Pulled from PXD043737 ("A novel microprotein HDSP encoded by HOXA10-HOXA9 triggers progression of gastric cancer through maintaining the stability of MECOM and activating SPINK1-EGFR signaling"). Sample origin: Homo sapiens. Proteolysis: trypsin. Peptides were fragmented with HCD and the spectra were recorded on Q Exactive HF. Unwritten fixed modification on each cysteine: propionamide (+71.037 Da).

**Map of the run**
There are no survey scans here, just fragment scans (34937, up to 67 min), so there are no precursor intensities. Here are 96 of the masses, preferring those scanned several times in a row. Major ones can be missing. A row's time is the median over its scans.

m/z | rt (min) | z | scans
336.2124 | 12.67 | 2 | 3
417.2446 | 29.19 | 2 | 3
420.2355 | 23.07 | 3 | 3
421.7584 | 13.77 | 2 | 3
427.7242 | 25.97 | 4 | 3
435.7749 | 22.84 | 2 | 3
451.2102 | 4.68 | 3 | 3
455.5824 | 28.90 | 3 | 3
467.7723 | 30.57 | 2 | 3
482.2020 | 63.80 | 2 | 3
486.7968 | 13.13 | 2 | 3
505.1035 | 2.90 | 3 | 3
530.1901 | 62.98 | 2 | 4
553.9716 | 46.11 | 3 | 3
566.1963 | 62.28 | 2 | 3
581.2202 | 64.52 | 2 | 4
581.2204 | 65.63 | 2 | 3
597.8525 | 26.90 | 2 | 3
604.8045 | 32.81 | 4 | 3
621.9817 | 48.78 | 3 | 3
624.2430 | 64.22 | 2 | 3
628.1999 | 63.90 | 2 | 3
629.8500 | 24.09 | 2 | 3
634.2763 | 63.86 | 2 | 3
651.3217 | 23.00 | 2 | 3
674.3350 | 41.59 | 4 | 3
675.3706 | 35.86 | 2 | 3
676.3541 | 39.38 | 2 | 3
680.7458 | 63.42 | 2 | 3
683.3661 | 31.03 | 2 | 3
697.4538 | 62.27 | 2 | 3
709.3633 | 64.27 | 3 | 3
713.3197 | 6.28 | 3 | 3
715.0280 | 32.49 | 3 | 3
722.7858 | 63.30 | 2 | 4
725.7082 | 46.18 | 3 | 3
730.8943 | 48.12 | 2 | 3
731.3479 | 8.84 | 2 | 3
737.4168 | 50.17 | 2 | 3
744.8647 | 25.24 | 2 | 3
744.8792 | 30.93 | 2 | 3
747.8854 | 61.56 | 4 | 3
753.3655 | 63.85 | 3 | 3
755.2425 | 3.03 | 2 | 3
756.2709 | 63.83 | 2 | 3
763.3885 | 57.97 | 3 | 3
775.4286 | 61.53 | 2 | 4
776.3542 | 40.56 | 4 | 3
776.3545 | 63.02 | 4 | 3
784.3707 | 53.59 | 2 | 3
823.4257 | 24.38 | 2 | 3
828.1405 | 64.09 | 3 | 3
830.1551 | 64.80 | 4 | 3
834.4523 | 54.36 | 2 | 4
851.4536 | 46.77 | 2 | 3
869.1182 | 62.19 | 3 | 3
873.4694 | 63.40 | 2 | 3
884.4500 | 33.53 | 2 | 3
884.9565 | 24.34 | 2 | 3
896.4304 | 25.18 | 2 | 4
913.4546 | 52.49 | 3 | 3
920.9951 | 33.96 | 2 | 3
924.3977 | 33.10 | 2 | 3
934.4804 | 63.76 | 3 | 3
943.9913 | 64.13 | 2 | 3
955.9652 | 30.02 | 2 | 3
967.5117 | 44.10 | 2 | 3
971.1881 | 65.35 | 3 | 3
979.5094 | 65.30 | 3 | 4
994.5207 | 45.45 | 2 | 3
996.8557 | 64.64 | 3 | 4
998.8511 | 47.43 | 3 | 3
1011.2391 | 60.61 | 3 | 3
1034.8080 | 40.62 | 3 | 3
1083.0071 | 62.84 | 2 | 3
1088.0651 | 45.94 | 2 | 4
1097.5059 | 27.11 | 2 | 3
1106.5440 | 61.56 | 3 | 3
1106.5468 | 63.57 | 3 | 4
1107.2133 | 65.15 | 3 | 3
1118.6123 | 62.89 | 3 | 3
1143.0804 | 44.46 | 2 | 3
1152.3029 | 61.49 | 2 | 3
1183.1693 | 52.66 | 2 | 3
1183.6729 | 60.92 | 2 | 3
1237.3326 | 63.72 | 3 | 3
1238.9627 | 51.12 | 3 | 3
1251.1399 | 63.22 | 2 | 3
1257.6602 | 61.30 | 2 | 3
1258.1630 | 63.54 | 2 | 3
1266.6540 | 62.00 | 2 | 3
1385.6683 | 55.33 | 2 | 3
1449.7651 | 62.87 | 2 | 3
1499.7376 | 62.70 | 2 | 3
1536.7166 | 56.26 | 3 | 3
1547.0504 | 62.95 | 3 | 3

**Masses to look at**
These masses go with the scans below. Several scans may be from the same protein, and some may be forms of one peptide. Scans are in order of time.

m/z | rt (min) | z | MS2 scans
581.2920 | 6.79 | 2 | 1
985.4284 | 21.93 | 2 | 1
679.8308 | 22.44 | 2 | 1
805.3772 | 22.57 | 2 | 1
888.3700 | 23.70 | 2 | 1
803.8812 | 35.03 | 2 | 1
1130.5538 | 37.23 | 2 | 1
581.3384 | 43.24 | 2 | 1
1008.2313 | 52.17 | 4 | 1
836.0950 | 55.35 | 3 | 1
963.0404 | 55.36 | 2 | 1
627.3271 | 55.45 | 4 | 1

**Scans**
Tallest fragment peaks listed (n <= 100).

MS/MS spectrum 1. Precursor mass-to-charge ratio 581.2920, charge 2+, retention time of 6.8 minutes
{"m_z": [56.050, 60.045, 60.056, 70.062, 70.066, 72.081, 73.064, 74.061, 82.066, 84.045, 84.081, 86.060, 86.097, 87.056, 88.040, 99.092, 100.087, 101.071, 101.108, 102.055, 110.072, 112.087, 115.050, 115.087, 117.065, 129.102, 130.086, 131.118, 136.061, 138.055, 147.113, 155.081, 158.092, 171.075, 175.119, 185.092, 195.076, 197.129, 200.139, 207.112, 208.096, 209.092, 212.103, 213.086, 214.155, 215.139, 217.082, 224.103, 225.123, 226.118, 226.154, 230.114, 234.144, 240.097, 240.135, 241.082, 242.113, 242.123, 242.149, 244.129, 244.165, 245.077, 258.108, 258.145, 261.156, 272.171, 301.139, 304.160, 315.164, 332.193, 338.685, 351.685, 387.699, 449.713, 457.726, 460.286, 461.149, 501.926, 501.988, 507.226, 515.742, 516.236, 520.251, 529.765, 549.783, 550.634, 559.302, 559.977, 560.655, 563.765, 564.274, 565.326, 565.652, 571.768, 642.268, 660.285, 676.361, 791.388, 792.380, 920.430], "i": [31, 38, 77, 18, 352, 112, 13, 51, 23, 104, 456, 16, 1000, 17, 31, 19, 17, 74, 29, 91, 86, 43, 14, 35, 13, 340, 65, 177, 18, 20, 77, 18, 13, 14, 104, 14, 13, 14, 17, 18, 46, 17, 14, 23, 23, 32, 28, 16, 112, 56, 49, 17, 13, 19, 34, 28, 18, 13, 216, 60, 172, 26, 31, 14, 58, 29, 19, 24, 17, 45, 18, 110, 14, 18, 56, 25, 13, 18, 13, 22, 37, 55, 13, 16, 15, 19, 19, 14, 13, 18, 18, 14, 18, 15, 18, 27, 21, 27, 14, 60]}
Hits:
* LQEDTDKANK (confident, 99%)
Source protein: Nucleoprotein TPR (TPR, P12270)
Peak labels:
y1: 147.113
y2: 261.156
y3: 332.193
y4: 460.286
y6: 676.361
y6^2+: 338.685
y7: 791.388
y8: 920.430
b2: 242.149
y1-H2O: 129.102
y1-NH3: 130.086
y2-NH3: 244.129
y3-NH3: 315.164
y9-H2O^2+: 515.742
y9-NH3^2+: 516.236
b2-NH3: 225.123
a2: 214.155
internal EDTD: 461.149
immonium T: 74.061
immonium E-H2O: 84.045
immonium K-NH3: 84.081
immonium L/I: 86.097
immonium N: 87.056
immonium D: 88.040
immonium Q: 101.071
immonium K: 101.108
immonium E: 102.055

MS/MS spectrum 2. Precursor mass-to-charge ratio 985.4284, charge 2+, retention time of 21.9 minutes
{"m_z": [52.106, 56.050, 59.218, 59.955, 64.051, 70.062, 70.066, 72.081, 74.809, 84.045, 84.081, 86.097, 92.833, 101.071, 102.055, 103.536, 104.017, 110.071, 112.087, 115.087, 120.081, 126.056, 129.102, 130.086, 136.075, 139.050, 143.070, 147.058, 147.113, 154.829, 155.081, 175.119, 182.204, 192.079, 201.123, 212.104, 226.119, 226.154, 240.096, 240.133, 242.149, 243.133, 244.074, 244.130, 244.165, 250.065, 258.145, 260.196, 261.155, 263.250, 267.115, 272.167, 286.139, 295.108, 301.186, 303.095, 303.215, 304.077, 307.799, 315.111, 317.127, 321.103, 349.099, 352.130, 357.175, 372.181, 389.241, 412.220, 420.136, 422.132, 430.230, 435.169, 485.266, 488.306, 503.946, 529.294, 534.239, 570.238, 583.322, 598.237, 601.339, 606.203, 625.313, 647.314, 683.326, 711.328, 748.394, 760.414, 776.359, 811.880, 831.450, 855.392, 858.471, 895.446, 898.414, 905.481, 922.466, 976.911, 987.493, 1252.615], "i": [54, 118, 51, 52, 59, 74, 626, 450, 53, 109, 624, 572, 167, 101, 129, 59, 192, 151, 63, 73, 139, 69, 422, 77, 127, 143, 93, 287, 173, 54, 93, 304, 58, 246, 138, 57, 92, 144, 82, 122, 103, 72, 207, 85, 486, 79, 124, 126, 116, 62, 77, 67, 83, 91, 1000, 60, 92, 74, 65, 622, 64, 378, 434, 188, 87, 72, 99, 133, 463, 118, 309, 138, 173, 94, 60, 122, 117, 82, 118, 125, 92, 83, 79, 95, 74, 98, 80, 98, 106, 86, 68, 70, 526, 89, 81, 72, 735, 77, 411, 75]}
Hits:
* CCAADDKEACFAVEGPK (confident, 99%)
Source protein: Albumin (ALB, P02769, Bos taurus), a common contaminant
Peak labels:
y1: 147.113
y2: 244.165
y3: 301.186
y4: 430.230
y5: 529.294
y11^2+: 625.313
b2: 349.099
b3: 420.136
b5: 606.203
y1-H2O: 129.102
y1-NH3: 130.086
y2-H2O: 226.154
y4-H2O: 412.220
a1: 147.058
a2: 321.103
precursor-NH3^2+: 976.911
internal VEG: 286.139
internal CAA: 317.127
internal AVEG: 357.175
immonium P: 70.066
immonium V: 72.081
immonium E-H2O: 84.045
immonium K-NH3: 84.081
immonium E: 102.055
immonium F: 120.081

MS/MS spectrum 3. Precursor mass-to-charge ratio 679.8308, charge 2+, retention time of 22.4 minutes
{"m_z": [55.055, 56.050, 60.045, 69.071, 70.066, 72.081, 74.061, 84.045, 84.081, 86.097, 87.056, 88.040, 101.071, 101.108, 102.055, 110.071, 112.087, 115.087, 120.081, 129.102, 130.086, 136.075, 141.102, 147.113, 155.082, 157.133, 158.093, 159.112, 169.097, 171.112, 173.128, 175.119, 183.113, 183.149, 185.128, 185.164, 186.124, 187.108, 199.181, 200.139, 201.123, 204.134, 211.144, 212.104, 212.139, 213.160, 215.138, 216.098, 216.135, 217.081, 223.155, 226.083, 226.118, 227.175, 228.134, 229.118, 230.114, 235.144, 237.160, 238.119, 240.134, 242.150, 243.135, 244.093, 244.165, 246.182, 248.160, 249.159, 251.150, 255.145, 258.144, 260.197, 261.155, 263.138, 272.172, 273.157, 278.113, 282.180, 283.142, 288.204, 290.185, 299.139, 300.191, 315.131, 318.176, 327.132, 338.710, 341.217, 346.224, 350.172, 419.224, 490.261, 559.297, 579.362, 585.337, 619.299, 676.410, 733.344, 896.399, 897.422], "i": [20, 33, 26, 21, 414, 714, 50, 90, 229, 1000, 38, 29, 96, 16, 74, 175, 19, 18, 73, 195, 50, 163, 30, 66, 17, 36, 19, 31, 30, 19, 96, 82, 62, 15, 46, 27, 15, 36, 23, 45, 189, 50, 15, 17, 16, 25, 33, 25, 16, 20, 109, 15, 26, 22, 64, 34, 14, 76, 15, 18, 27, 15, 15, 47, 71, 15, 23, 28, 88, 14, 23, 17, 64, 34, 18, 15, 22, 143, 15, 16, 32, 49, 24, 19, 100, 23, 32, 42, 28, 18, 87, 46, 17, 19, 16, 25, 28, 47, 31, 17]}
Hits: no peptide assigned

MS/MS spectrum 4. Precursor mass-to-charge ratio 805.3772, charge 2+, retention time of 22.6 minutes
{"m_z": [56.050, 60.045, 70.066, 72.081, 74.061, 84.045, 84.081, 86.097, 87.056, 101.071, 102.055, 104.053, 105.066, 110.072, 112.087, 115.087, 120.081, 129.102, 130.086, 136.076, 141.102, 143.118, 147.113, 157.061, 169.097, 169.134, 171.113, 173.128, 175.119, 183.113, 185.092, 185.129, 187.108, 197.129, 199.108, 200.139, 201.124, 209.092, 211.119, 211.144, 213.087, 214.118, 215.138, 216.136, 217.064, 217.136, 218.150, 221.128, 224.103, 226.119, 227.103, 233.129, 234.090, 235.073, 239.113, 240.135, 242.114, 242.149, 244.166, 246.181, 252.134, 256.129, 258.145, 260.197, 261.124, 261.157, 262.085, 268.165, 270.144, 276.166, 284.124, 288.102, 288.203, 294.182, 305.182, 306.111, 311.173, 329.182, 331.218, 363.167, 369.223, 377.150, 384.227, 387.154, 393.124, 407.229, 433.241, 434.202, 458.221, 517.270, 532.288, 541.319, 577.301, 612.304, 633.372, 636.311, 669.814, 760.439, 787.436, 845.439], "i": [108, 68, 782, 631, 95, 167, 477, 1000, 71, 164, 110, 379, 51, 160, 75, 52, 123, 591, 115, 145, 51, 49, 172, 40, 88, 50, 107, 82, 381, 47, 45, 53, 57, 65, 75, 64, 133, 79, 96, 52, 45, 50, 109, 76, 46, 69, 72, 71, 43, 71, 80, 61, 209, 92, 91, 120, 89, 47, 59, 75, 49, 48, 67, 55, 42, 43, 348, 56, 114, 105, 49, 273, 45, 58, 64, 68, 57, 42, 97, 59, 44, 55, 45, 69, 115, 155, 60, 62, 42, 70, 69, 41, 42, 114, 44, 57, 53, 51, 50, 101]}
Hits:
* SCMLTGTPESVQSAK (confident, 99%)
Source protein: Far upstream element-binding protein 1 (FUBP1, Q96AE4)
Peak labels:
y1: 147.113
y2: 218.150
y3: 305.182
y4: 433.241
y8: 845.439
b2: 262.085
b3: 393.124
y1-H2O: 129.102
y1-NH3: 130.086
y2-H2O: 200.139
y2-NH3: 201.124
a1: 60.045
a2: 234.090
internal GTP: 256.129
immonium P: 70.066
immonium V: 72.081
immonium T: 74.061
immonium E-H2O: 84.045
immonium K-NH3: 84.081
immonium L/I: 86.097
immonium Q: 101.071
immonium E: 102.055
immonium M: 104.053

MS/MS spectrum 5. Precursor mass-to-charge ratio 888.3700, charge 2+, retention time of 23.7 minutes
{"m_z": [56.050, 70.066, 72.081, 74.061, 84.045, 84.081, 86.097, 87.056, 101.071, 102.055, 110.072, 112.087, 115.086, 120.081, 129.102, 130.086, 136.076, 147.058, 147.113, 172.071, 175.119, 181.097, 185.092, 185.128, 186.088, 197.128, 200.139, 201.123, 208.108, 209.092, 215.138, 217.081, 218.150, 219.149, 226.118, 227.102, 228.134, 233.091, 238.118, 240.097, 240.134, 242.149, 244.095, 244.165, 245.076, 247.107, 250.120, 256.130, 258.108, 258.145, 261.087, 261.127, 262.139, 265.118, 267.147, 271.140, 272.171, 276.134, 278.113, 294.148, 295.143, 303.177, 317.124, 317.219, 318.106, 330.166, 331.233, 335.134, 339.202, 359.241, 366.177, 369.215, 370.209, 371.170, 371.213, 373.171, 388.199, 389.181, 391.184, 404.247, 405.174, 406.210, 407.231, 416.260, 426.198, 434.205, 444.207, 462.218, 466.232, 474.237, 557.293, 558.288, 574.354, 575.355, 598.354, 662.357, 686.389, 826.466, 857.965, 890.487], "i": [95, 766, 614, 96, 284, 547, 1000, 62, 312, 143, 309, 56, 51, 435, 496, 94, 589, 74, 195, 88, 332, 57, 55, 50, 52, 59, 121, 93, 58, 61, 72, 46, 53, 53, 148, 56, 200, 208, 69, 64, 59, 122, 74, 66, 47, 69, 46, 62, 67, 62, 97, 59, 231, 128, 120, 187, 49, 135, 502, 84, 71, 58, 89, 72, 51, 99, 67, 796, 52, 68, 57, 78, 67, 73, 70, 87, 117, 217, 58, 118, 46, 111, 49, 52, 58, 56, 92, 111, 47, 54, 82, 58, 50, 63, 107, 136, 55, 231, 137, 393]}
Hits:
* YNGVFQECCQAEDK (confident, 99%)
Source protein: Albumin (ALB, P02769, Bos taurus), a common contaminant
Peak labels:
y1: 147.113
y2: 262.139
y3: 391.184
y4: 462.218
b2: 278.113
b3: 335.134
b4: 434.205
y1-H2O: 129.102
y1-NH3: 130.086
y3-H2O: 373.171
y4-H2O: 444.207
b2-NH3: 261.087
b3-H2O: 317.124
b3-NH3: 318.106
a2: 250.120
a4: 406.210
internal NGV: 271.140
internal FQE: 405.174
immonium V: 72.081
immonium E-H2O: 84.045
immonium K-NH3: 84.081
immonium N: 87.056
immonium Q: 101.071
immonium E: 102.055
immonium F: 120.081
immonium Y: 136.076

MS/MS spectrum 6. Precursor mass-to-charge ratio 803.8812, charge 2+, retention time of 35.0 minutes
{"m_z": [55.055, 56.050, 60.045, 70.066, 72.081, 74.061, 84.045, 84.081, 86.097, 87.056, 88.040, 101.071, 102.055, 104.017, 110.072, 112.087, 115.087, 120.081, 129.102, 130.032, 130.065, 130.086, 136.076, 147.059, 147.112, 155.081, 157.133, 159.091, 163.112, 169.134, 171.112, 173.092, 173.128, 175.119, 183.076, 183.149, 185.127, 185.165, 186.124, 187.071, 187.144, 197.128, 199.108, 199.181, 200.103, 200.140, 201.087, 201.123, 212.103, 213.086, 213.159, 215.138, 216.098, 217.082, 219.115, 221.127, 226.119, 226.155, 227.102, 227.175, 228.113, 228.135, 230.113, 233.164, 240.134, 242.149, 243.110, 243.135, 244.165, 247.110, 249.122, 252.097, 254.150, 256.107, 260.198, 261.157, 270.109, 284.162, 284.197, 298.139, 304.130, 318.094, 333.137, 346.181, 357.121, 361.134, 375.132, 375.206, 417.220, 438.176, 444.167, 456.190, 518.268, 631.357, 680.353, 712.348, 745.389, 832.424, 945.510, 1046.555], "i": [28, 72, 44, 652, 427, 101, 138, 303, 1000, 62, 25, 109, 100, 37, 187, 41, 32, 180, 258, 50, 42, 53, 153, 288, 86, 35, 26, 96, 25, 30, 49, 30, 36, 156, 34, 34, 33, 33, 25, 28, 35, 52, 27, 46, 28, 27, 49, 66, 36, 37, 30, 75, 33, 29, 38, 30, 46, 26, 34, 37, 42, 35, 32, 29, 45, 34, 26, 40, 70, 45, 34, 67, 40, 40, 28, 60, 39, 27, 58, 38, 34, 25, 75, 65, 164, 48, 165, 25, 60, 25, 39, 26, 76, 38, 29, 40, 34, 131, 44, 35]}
Hits:
* EACWTISNITAGNR (confident, 99%)
Source protein: Importin subunit alpha-7 (KPNA6, O60684) (or a close relative)
Peak labels:
y1: 175.119
y3: 346.181
y4: 417.220
y5: 518.268
y6: 631.357
y7: 745.389
y8: 832.424
y9: 945.510
y10: 1046.555
b2: 201.087
b3: 375.132
b2-H2O: 183.076
b3-H2O: 357.121
a1: 102.055
a2: 173.092
internal TAG-H2O: 212.103
internal TAG: 230.113
internal AGN: 243.110
immonium S: 60.045
immonium T: 74.061
immonium E-H2O: 84.045
immonium L/I: 86.097
immonium N: 87.056
immonium R-NH3: 112.087
immonium W: 159.091

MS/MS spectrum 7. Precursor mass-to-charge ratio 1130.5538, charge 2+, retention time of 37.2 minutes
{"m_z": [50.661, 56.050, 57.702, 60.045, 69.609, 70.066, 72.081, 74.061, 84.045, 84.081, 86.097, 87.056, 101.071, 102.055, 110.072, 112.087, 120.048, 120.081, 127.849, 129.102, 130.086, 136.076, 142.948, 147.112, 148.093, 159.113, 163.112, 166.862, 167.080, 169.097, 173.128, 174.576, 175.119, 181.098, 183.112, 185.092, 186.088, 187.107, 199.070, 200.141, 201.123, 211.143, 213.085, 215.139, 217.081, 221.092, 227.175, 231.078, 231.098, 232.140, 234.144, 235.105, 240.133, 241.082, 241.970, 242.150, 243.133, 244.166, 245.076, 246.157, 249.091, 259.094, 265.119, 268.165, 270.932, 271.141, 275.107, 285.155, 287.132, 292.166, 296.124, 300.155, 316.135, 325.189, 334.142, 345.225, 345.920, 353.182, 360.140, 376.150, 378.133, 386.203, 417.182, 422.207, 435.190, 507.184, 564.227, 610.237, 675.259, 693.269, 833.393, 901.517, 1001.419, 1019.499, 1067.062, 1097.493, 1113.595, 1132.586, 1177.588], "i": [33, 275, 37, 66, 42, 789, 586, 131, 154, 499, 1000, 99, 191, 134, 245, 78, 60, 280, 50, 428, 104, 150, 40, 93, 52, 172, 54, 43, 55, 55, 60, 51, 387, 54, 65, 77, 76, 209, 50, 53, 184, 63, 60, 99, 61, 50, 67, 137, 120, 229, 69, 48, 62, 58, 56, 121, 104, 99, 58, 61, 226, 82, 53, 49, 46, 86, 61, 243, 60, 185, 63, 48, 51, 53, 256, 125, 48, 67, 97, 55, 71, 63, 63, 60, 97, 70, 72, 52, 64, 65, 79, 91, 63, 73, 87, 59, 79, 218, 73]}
Hits:
* SVM[Oxidation]TEEYKVPDGM[Oxidation]VGFIIGR (probable, 90%)
Source protein: Far upstream element-binding protein 1 (FUBP1, Q96AE4)
Peak labels:
y1: 175.119
y2: 232.140
y3: 345.225
y11: 1177.588
b2: 187.107
b3: 334.142
b4: 435.190
b5: 564.227
b6: 693.269
y9-CH4SO: 901.517
y11-CH4SO: 1113.595
b2-H2O: 169.097
b3-H2O: 316.135
b4-H2O: 417.182
b6-H2O: 675.259
b9-CH4SO: 1019.499
a1: 60.045
a2: 159.113
internal TEE: 360.140
internal M[Oxidation]TE: 378.133
immonium P: 70.066
immonium V: 72.081
immonium T: 74.061
immonium E-H2O: 84.045
immonium K-NH3: 84.081
immonium L/I: 86.097
immonium E: 102.055
immonium R-NH3: 112.087
immonium F: 120.081
immonium Y: 136.076

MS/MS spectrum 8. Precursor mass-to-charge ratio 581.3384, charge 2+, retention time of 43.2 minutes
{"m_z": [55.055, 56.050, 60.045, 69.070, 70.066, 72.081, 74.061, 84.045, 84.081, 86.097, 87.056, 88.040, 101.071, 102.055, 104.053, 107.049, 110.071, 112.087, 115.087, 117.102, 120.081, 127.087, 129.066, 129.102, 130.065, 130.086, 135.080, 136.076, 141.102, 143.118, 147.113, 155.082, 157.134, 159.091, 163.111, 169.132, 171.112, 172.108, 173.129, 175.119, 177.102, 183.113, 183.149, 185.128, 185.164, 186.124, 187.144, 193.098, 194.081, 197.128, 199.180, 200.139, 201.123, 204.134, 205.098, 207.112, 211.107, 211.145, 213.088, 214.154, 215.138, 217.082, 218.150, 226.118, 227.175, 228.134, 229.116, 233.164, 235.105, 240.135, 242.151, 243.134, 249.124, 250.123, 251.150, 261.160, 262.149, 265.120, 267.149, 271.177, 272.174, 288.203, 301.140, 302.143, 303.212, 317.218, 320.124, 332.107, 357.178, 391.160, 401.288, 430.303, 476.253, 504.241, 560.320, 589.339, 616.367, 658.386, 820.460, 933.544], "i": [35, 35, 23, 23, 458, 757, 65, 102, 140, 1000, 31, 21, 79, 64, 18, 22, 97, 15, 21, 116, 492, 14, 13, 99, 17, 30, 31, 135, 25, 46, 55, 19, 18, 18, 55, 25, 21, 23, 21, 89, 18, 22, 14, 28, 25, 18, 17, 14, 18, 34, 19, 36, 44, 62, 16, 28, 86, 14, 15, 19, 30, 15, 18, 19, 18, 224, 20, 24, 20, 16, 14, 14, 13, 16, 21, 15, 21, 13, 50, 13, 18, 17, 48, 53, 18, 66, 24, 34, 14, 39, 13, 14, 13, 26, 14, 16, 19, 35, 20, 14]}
Hits: none found

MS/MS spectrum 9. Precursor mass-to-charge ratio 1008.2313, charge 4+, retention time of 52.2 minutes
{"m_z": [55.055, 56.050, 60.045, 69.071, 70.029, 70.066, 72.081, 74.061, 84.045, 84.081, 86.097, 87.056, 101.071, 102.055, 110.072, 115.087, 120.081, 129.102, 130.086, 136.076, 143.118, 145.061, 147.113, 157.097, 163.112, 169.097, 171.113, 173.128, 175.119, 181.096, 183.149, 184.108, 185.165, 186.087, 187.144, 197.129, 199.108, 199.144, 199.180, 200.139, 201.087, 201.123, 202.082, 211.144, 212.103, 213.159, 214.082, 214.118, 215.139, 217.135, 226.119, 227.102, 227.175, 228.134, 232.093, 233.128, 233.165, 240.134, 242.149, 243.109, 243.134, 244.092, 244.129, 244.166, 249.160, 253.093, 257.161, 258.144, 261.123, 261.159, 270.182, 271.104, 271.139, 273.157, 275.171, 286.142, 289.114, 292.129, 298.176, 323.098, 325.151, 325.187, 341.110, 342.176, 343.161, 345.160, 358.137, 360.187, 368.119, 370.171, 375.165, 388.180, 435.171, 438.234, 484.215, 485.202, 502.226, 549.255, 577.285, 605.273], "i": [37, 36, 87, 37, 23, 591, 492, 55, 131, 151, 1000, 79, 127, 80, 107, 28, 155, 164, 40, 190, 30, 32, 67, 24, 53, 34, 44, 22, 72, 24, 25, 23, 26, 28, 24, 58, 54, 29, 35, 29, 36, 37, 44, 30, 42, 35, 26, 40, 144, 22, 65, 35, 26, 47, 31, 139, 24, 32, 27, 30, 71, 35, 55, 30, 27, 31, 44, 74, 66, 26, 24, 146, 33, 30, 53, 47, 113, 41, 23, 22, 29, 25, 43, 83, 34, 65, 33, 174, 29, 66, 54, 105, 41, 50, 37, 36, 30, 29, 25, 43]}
Hits:
* SGSGVNPYCGLIEEAYGLDKIEFLQSHENQEIYQK (possible, 60%)
* another sequence or form (possible, 40%)
Source protein: Importin subunit alpha-7 (KPNA6, O60684), if the peptide is right
Peak labels:
y1: 147.113
y1^2+: 74.061
y2: 275.171
y3: 438.234
b2: 145.061
b3: 232.093
b4: 289.114
b5: 388.180
b6: 502.226
y1-H2O: 129.102
y1-NH3: 130.086
y2-H2O: 257.161
y2-NH3: 258.144
b3-H2O: 214.082
b4-H2O: 271.104
b5-H2O: 370.171
b6-H2O: 484.215
b6-NH3: 485.202
a1: 60.045
a5: 360.187
internal GL-CO: 143.118
internal GV: 157.097
internal GL: 171.113
internal NP-CO: 184.108
internal LI-CO: 199.180
internal EA: 201.087
internal GSG: 202.082
internal NP: 212.103
internal VN: 214.118
internal IE-CO: 215.139
internal LI: 227.175
internal PY-CO: 233.128
internal FL-CO: 233.165
internal LQ: 242.149
internal NQ: 243.109
internal IE: 243.134
internal EN: 244.092
internal DK: 244.129
internal PY: 261.123
internal FL: 261.159
internal GVN: 271.139
internal GLD: 286.142
internal YQ: 292.129
internal CGL: 345.160
internal NPY: 375.165
internal PYC: 435.171
internal PYCGL: 605.273
immonium P: 70.066
immonium V: 72.081
immonium E-H2O: 84.045
immonium K-NH3: 84.081
immonium L/I: 86.097
immonium N: 87.056
immonium Q: 101.071
immonium E: 102.055
immonium H: 110.072
immonium F: 120.081
immonium Y: 136.076

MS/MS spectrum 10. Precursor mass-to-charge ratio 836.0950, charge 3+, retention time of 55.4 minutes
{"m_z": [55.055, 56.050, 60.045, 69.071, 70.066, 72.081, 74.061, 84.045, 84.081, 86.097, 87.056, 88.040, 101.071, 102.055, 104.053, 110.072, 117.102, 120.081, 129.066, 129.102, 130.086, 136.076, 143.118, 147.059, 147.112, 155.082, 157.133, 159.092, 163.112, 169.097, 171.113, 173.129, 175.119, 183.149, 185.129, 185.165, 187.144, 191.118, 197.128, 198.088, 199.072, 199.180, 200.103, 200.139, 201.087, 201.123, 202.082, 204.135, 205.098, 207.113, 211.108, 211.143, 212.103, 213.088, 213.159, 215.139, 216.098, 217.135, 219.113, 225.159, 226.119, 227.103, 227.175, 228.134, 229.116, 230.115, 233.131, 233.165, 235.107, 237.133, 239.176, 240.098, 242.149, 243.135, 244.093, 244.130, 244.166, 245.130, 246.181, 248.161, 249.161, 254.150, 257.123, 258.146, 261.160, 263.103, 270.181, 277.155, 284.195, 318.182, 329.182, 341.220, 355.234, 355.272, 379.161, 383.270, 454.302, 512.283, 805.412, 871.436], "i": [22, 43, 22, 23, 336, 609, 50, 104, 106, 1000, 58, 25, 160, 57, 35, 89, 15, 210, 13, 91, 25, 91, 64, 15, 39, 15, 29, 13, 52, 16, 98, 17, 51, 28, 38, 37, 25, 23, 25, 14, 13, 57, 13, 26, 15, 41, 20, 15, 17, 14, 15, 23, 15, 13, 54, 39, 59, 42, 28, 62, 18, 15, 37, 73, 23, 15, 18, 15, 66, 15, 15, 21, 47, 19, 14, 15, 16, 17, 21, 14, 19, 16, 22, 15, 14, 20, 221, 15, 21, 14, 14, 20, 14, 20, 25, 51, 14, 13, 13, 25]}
Hits:
* GLVLIAFSQYLQQCPFDEHVK (probable, 85%)
* another sequence or form (unlikely, 15%)
Source protein: Albumin (ALB, P02769, Bos taurus), a common contaminant
Peak labels:
y1: 147.112
y1^2+: 74.061
y2: 246.181
y4: 512.283
y7: 871.436
b2: 171.113
b3: 270.181
b4: 383.270
y1-H2O: 129.102
y1-NH3: 130.086
a2: 143.118
a4: 355.272
internal IA-CO: 157.133
internal IA: 185.129
internal LV-CO: 185.165
internal AF-CO: 191.118
internal SQ-H2O: 198.088
internal LI-CO: 199.180
internal FS-CO: 207.113
internal LV: 213.159
internal SQ: 216.098
internal PF-CO: 217.135
internal AF: 219.113
internal LI: 227.175
internal FS: 235.107
internal HV: 237.133
internal LQ: 242.149
internal PF: 245.130
internal YL-CO: 249.161
internal QQ: 257.123
internal FD: 263.103
internal YL: 277.155
internal SQY: 379.161
immonium S: 60.045
immonium P: 70.066
immonium V: 72.081
immonium E-H2O: 84.045
immonium K-NH3: 84.081
immonium L/I: 86.097
immonium D: 88.040
immonium Q: 101.071
immonium E: 102.055
immonium H: 110.072
immonium F: 120.081
immonium Y: 136.076

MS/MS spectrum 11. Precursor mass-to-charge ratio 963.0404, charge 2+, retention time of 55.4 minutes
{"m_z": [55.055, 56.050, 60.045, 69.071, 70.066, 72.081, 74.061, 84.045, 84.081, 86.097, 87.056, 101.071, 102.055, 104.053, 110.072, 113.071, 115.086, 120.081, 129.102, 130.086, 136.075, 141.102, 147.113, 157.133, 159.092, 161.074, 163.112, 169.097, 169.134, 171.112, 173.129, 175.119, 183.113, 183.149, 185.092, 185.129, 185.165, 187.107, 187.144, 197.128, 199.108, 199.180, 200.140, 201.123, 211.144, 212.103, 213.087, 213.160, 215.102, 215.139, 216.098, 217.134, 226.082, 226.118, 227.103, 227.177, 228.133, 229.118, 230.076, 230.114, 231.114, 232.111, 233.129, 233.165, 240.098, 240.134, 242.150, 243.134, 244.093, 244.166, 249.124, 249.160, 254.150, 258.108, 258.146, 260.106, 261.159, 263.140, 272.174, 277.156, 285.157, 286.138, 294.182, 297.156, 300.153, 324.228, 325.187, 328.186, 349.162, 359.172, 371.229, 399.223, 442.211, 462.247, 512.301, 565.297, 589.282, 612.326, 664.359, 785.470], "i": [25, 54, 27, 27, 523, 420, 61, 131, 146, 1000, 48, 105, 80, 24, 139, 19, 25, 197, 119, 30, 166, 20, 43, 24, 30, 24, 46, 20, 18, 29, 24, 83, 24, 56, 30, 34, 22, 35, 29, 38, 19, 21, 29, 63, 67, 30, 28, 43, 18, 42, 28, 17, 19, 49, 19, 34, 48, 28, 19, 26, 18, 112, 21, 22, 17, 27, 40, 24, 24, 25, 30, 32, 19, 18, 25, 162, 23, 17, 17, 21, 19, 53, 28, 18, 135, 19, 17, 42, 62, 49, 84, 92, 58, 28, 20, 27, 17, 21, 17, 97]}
Hits:
* LADVLWNSQIPLLICR (probable, 95%)
Source protein: NEDD8-activating enzyme E1 regulatory subunit (NAE1, Q13564)
Peak labels:
y1: 175.119
y2: 349.162
y3: 462.247
y6: 785.470
b2: 185.129
b3: 300.153
b4: 399.223
b5: 512.301
a2: 157.133
a4: 371.229
internal IP-CO: 183.149
internal VL-CO: 185.165
internal DV-CO: 187.107
internal IP: 211.144
internal VL: 213.160
internal DV: 215.102
internal SQ: 216.098
internal QI: 242.150
internal ADV: 286.138
internal IPL: 324.228
internal DVL: 328.186
immonium S: 60.045
immonium P: 70.066
immonium V: 72.081
immonium Q-NH3: 84.045
immonium L/I: 86.097
immonium N: 87.056
immonium Q: 101.071
immonium W: 159.092

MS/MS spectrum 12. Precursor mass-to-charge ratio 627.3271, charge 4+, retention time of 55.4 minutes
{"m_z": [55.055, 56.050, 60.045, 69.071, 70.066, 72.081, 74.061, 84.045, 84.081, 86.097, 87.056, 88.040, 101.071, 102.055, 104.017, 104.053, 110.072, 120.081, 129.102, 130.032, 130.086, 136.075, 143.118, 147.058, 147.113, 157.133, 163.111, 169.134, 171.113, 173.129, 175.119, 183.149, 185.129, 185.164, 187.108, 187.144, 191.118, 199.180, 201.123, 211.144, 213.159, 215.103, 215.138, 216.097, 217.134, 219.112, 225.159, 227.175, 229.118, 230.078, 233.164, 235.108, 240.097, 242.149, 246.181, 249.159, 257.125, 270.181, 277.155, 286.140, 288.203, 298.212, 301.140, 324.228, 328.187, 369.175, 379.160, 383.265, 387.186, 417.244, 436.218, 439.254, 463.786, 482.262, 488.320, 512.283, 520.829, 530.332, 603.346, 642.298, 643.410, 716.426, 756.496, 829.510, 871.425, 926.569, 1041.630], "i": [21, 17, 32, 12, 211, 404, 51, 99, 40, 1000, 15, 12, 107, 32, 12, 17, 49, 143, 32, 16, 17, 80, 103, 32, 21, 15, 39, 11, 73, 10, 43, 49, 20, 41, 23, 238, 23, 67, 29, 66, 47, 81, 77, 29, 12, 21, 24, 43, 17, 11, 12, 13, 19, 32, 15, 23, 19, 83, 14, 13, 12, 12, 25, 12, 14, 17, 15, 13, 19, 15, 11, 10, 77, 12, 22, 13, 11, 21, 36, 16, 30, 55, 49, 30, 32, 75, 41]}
The same neutral mass as scan 10, at another charge and at about the same time. Recurring here: scan 10's b2, b3, b4, y1, y1^2+, y2, y4 and y7.
Hits:
* GLVLIAFSQYLQQCPFDEHVK (probable, 90%)
Source protein: Albumin (ALB, P02769, Bos taurus), a common contaminant
Peak labels:
y1: 147.113
y1^2+: 74.061
y2: 246.181
y4: 512.283
y7: 871.425
y7^2+: 436.218
b2: 171.113
b3: 270.181
b4: 383.265
y1-H2O: 129.102
y1-NH3: 130.086
y10-H2O^2+: 642.298
a2: 143.118
internal IA-CO: 157.133
internal IA: 185.129
internal LV-CO: 185.164
internal AF-CO: 191.118
internal LI-CO: 199.180
internal LV: 213.159
internal SQ: 216.097
internal AF: 219.112
internal LI: 227.175
internal FS: 235.108
internal LQ: 242.149
internal YL-CO: 249.159
internal QQ: 257.125
internal YL: 277.155
internal LIA: 298.212
internal SQY: 379.160
immonium S: 60.045
immonium P: 70.066
immonium V: 72.081
immonium E-H2O: 84.045
immonium K-NH3: 84.081
immonium L/I: 86.097
immonium D: 88.040
immonium Q: 101.071
immonium E: 102.055
immonium H: 110.072
immonium F: 120.081
immonium Y: 136.075
Probably co-isolated: VDLPLIDSLIR, 2+, precursor 627.38. Ions: y1 175.119, b2 215.103, y2 288.203, b3 328.187, y4 488.320, y5 603.346, y6 716.426, y7 829.510, y8 926.569

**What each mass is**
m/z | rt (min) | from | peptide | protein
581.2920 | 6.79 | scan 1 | LQEDTDKANK | TPR
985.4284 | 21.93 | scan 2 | CCAADDKEACFAVEGPK | ALB of Bos taurus, a contaminant
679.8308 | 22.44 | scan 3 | no label | -
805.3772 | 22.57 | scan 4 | SCMLTGTPESVQSAK | FUBP1
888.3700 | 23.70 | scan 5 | YNGVFQECCQAEDK | ALB of Bos taurus, a contaminant
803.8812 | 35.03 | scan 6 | EACWTISNITAGNR | KPNA6 (or a close relative)
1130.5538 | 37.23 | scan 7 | SVM[Oxidation]TEEYKVPDGM[Oxidation]VGFIIGR | FUBP1
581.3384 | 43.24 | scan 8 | no label | -
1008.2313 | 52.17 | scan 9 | SGSGVNPYCGLIEEAYGLDKIEFLQSHENQEIYQK (uncertain) | KPNA6, if the peptide is right
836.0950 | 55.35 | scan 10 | GLVLIAFSQYLQQCPFDEHVK | ALB of Bos taurus, a contaminant
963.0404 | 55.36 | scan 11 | LADVLWNSQIPLLICR | NAE1
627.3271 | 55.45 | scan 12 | GLVLIAFSQYLQQCPFDEHVK | ALB of Bos taurus, a contaminant

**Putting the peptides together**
- Scans 2, 5, 10 and 12: 3 peptides of Albumin (ALB, P02769, Bos taurus), a common contaminant. These scans cover residues 45-65, 184-197 and 581-597 of its 607 residues.
- Scans 4 and 7: 2 peptides of Far upstream element-binding protein 1 (FUBP1, Q96AE4). These scans cover residues 99-118 and 147-161 of its 644 residues.